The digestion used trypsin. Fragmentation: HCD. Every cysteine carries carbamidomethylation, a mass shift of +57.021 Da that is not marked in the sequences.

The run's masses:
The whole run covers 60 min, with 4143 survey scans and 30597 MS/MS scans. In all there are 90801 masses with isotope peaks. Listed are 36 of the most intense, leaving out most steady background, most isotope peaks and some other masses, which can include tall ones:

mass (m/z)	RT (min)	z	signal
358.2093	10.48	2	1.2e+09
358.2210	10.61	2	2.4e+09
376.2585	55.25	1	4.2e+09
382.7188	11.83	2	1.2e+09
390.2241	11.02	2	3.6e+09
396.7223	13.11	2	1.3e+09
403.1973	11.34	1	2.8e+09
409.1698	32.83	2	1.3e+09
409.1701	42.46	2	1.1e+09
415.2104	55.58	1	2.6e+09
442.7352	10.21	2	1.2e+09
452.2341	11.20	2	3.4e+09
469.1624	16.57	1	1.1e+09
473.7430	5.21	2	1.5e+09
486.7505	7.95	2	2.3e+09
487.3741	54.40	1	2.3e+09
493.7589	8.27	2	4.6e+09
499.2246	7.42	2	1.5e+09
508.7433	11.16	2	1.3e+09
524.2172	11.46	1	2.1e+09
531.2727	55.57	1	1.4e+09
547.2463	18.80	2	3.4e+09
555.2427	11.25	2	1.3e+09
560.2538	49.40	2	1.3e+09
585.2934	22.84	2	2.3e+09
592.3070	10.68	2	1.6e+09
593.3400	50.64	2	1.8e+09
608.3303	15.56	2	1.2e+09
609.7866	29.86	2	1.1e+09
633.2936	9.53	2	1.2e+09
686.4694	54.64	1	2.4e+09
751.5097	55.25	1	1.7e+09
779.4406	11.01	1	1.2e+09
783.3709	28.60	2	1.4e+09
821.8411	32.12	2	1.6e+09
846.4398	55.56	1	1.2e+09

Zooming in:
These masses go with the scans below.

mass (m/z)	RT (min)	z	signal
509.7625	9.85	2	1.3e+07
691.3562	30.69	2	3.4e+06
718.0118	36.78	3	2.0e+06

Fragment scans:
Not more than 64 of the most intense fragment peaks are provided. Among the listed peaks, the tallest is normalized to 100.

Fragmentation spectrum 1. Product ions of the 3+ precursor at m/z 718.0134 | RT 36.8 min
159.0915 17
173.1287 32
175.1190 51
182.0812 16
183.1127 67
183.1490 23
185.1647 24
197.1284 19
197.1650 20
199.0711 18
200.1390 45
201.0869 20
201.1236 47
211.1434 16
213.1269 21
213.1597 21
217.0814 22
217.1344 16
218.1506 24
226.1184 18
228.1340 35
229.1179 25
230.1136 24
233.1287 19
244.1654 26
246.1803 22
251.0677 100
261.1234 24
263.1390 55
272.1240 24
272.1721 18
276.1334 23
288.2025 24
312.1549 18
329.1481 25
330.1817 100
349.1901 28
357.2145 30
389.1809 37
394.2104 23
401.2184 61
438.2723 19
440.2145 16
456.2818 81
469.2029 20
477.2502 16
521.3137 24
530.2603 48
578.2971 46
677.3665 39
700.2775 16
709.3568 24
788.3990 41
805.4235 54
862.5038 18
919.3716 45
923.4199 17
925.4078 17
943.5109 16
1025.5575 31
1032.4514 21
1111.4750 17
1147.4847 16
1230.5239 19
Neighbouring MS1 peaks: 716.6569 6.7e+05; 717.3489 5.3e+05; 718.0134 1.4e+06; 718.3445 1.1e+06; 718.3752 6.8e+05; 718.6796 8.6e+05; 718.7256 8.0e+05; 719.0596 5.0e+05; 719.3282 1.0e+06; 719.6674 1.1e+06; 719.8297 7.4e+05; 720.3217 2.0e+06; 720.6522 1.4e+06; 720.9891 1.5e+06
Assignment: GTCSHTFGALDTVQVTQMAK
How sure: 0.90
Competing matches: -
Fragment ions: 330.1817 y6-H2O^2+; 805.4235 y7; 201.1236 y2-NH3; 578.2971 y5; 919.3716 b9; 200.1390 y2-H2O; 788.3990 y7-NH3; 677.3665 y6; 349.1901 y3; 218.1506 y2; 394.2104 y7-H2O^2+; 276.1334 internal-FGA; 1032.4514 b10; 1230.5239 b12-H2O; 1147.4847 b11; 477.2502 y4

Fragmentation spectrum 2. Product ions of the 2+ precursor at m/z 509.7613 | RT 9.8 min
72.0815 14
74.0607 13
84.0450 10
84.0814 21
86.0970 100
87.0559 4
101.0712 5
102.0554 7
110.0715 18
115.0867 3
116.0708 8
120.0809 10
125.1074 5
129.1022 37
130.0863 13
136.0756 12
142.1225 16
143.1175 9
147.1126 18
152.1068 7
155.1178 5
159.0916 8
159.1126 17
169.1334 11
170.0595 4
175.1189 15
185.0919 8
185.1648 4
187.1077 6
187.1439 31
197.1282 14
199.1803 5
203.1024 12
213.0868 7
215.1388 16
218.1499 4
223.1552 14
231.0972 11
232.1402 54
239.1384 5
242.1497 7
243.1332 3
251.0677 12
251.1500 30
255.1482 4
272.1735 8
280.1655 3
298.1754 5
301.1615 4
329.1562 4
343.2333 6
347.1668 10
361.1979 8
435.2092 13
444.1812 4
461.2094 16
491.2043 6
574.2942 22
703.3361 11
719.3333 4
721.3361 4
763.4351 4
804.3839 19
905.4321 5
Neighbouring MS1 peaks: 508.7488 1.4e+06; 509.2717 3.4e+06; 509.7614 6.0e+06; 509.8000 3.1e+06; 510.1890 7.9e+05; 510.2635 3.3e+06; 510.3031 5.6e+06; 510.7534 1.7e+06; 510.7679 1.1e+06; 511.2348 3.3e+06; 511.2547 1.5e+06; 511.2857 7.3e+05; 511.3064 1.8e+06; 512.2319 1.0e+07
Assignment: LTTELNN(deam)GR
How sure: 0.99
Competing matches: -
Fragment ions: 86.0970 Imm-L/I; 232.1402 y2; 187.1439 a2; 574.2942 y5; 804.3839 y7; 215.1388 b2; 461.2094 y4; 175.1189 y1; 197.1282 b2-H2O; 74.0607 Imm-T; 203.1024 internal-TT; 703.3361 y6; 231.0972 internal-TE; 347.1668 y3; 84.0450 Imm-E-H2O; 185.0919 internal-TT-H2O; 213.0868 internal-TE-H2O; 102.0554 Imm-E; 905.4321 y8; 298.1754 b3-H2O; 87.0559 Imm-N; 444.1812 y4-NH3; 329.1562 y3-H2O; 243.1332 internal-EL

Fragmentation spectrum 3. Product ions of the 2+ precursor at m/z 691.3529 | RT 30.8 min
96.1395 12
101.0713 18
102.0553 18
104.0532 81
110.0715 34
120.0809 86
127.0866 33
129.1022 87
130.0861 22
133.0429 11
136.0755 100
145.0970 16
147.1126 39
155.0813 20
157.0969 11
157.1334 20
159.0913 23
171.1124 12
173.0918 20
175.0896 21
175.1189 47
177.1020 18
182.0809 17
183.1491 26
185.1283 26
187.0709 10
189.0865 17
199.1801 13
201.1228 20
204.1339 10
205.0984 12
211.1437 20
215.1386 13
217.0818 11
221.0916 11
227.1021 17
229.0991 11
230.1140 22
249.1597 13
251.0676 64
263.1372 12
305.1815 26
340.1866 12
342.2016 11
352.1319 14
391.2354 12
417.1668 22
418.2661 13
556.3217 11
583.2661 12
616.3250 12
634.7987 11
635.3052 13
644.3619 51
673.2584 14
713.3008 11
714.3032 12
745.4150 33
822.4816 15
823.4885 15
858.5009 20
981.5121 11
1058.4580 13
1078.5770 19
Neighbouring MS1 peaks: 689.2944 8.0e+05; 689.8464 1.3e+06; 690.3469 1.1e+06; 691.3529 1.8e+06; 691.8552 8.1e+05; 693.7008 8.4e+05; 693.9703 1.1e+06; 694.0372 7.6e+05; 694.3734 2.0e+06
Assignment: ATMGYITPEITGK
How sure: 0.99
Competing matches: -
Fragment ions: 136.0755 Imm-Y; 129.1022 y1-H2O; 104.0532 Imm-M; 644.3619 y6; 147.1126 y1; 745.4150 y7; 305.1815 y3; 130.0861 y1-NH3; 173.0918 b2; 155.0813 b2-H2O; 1078.5770 y10; 102.0553 Imm-E; 145.0970 a2; 352.1319 internal-MGY; 418.2661 y4; 340.1866 internal-PEI; 204.1339 y2

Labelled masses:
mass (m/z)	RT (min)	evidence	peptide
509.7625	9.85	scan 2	LTTELNN(deam)GR
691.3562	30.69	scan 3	ATMGYITPEITGK
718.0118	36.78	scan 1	GTCSHTFGALDTVQVTQMAK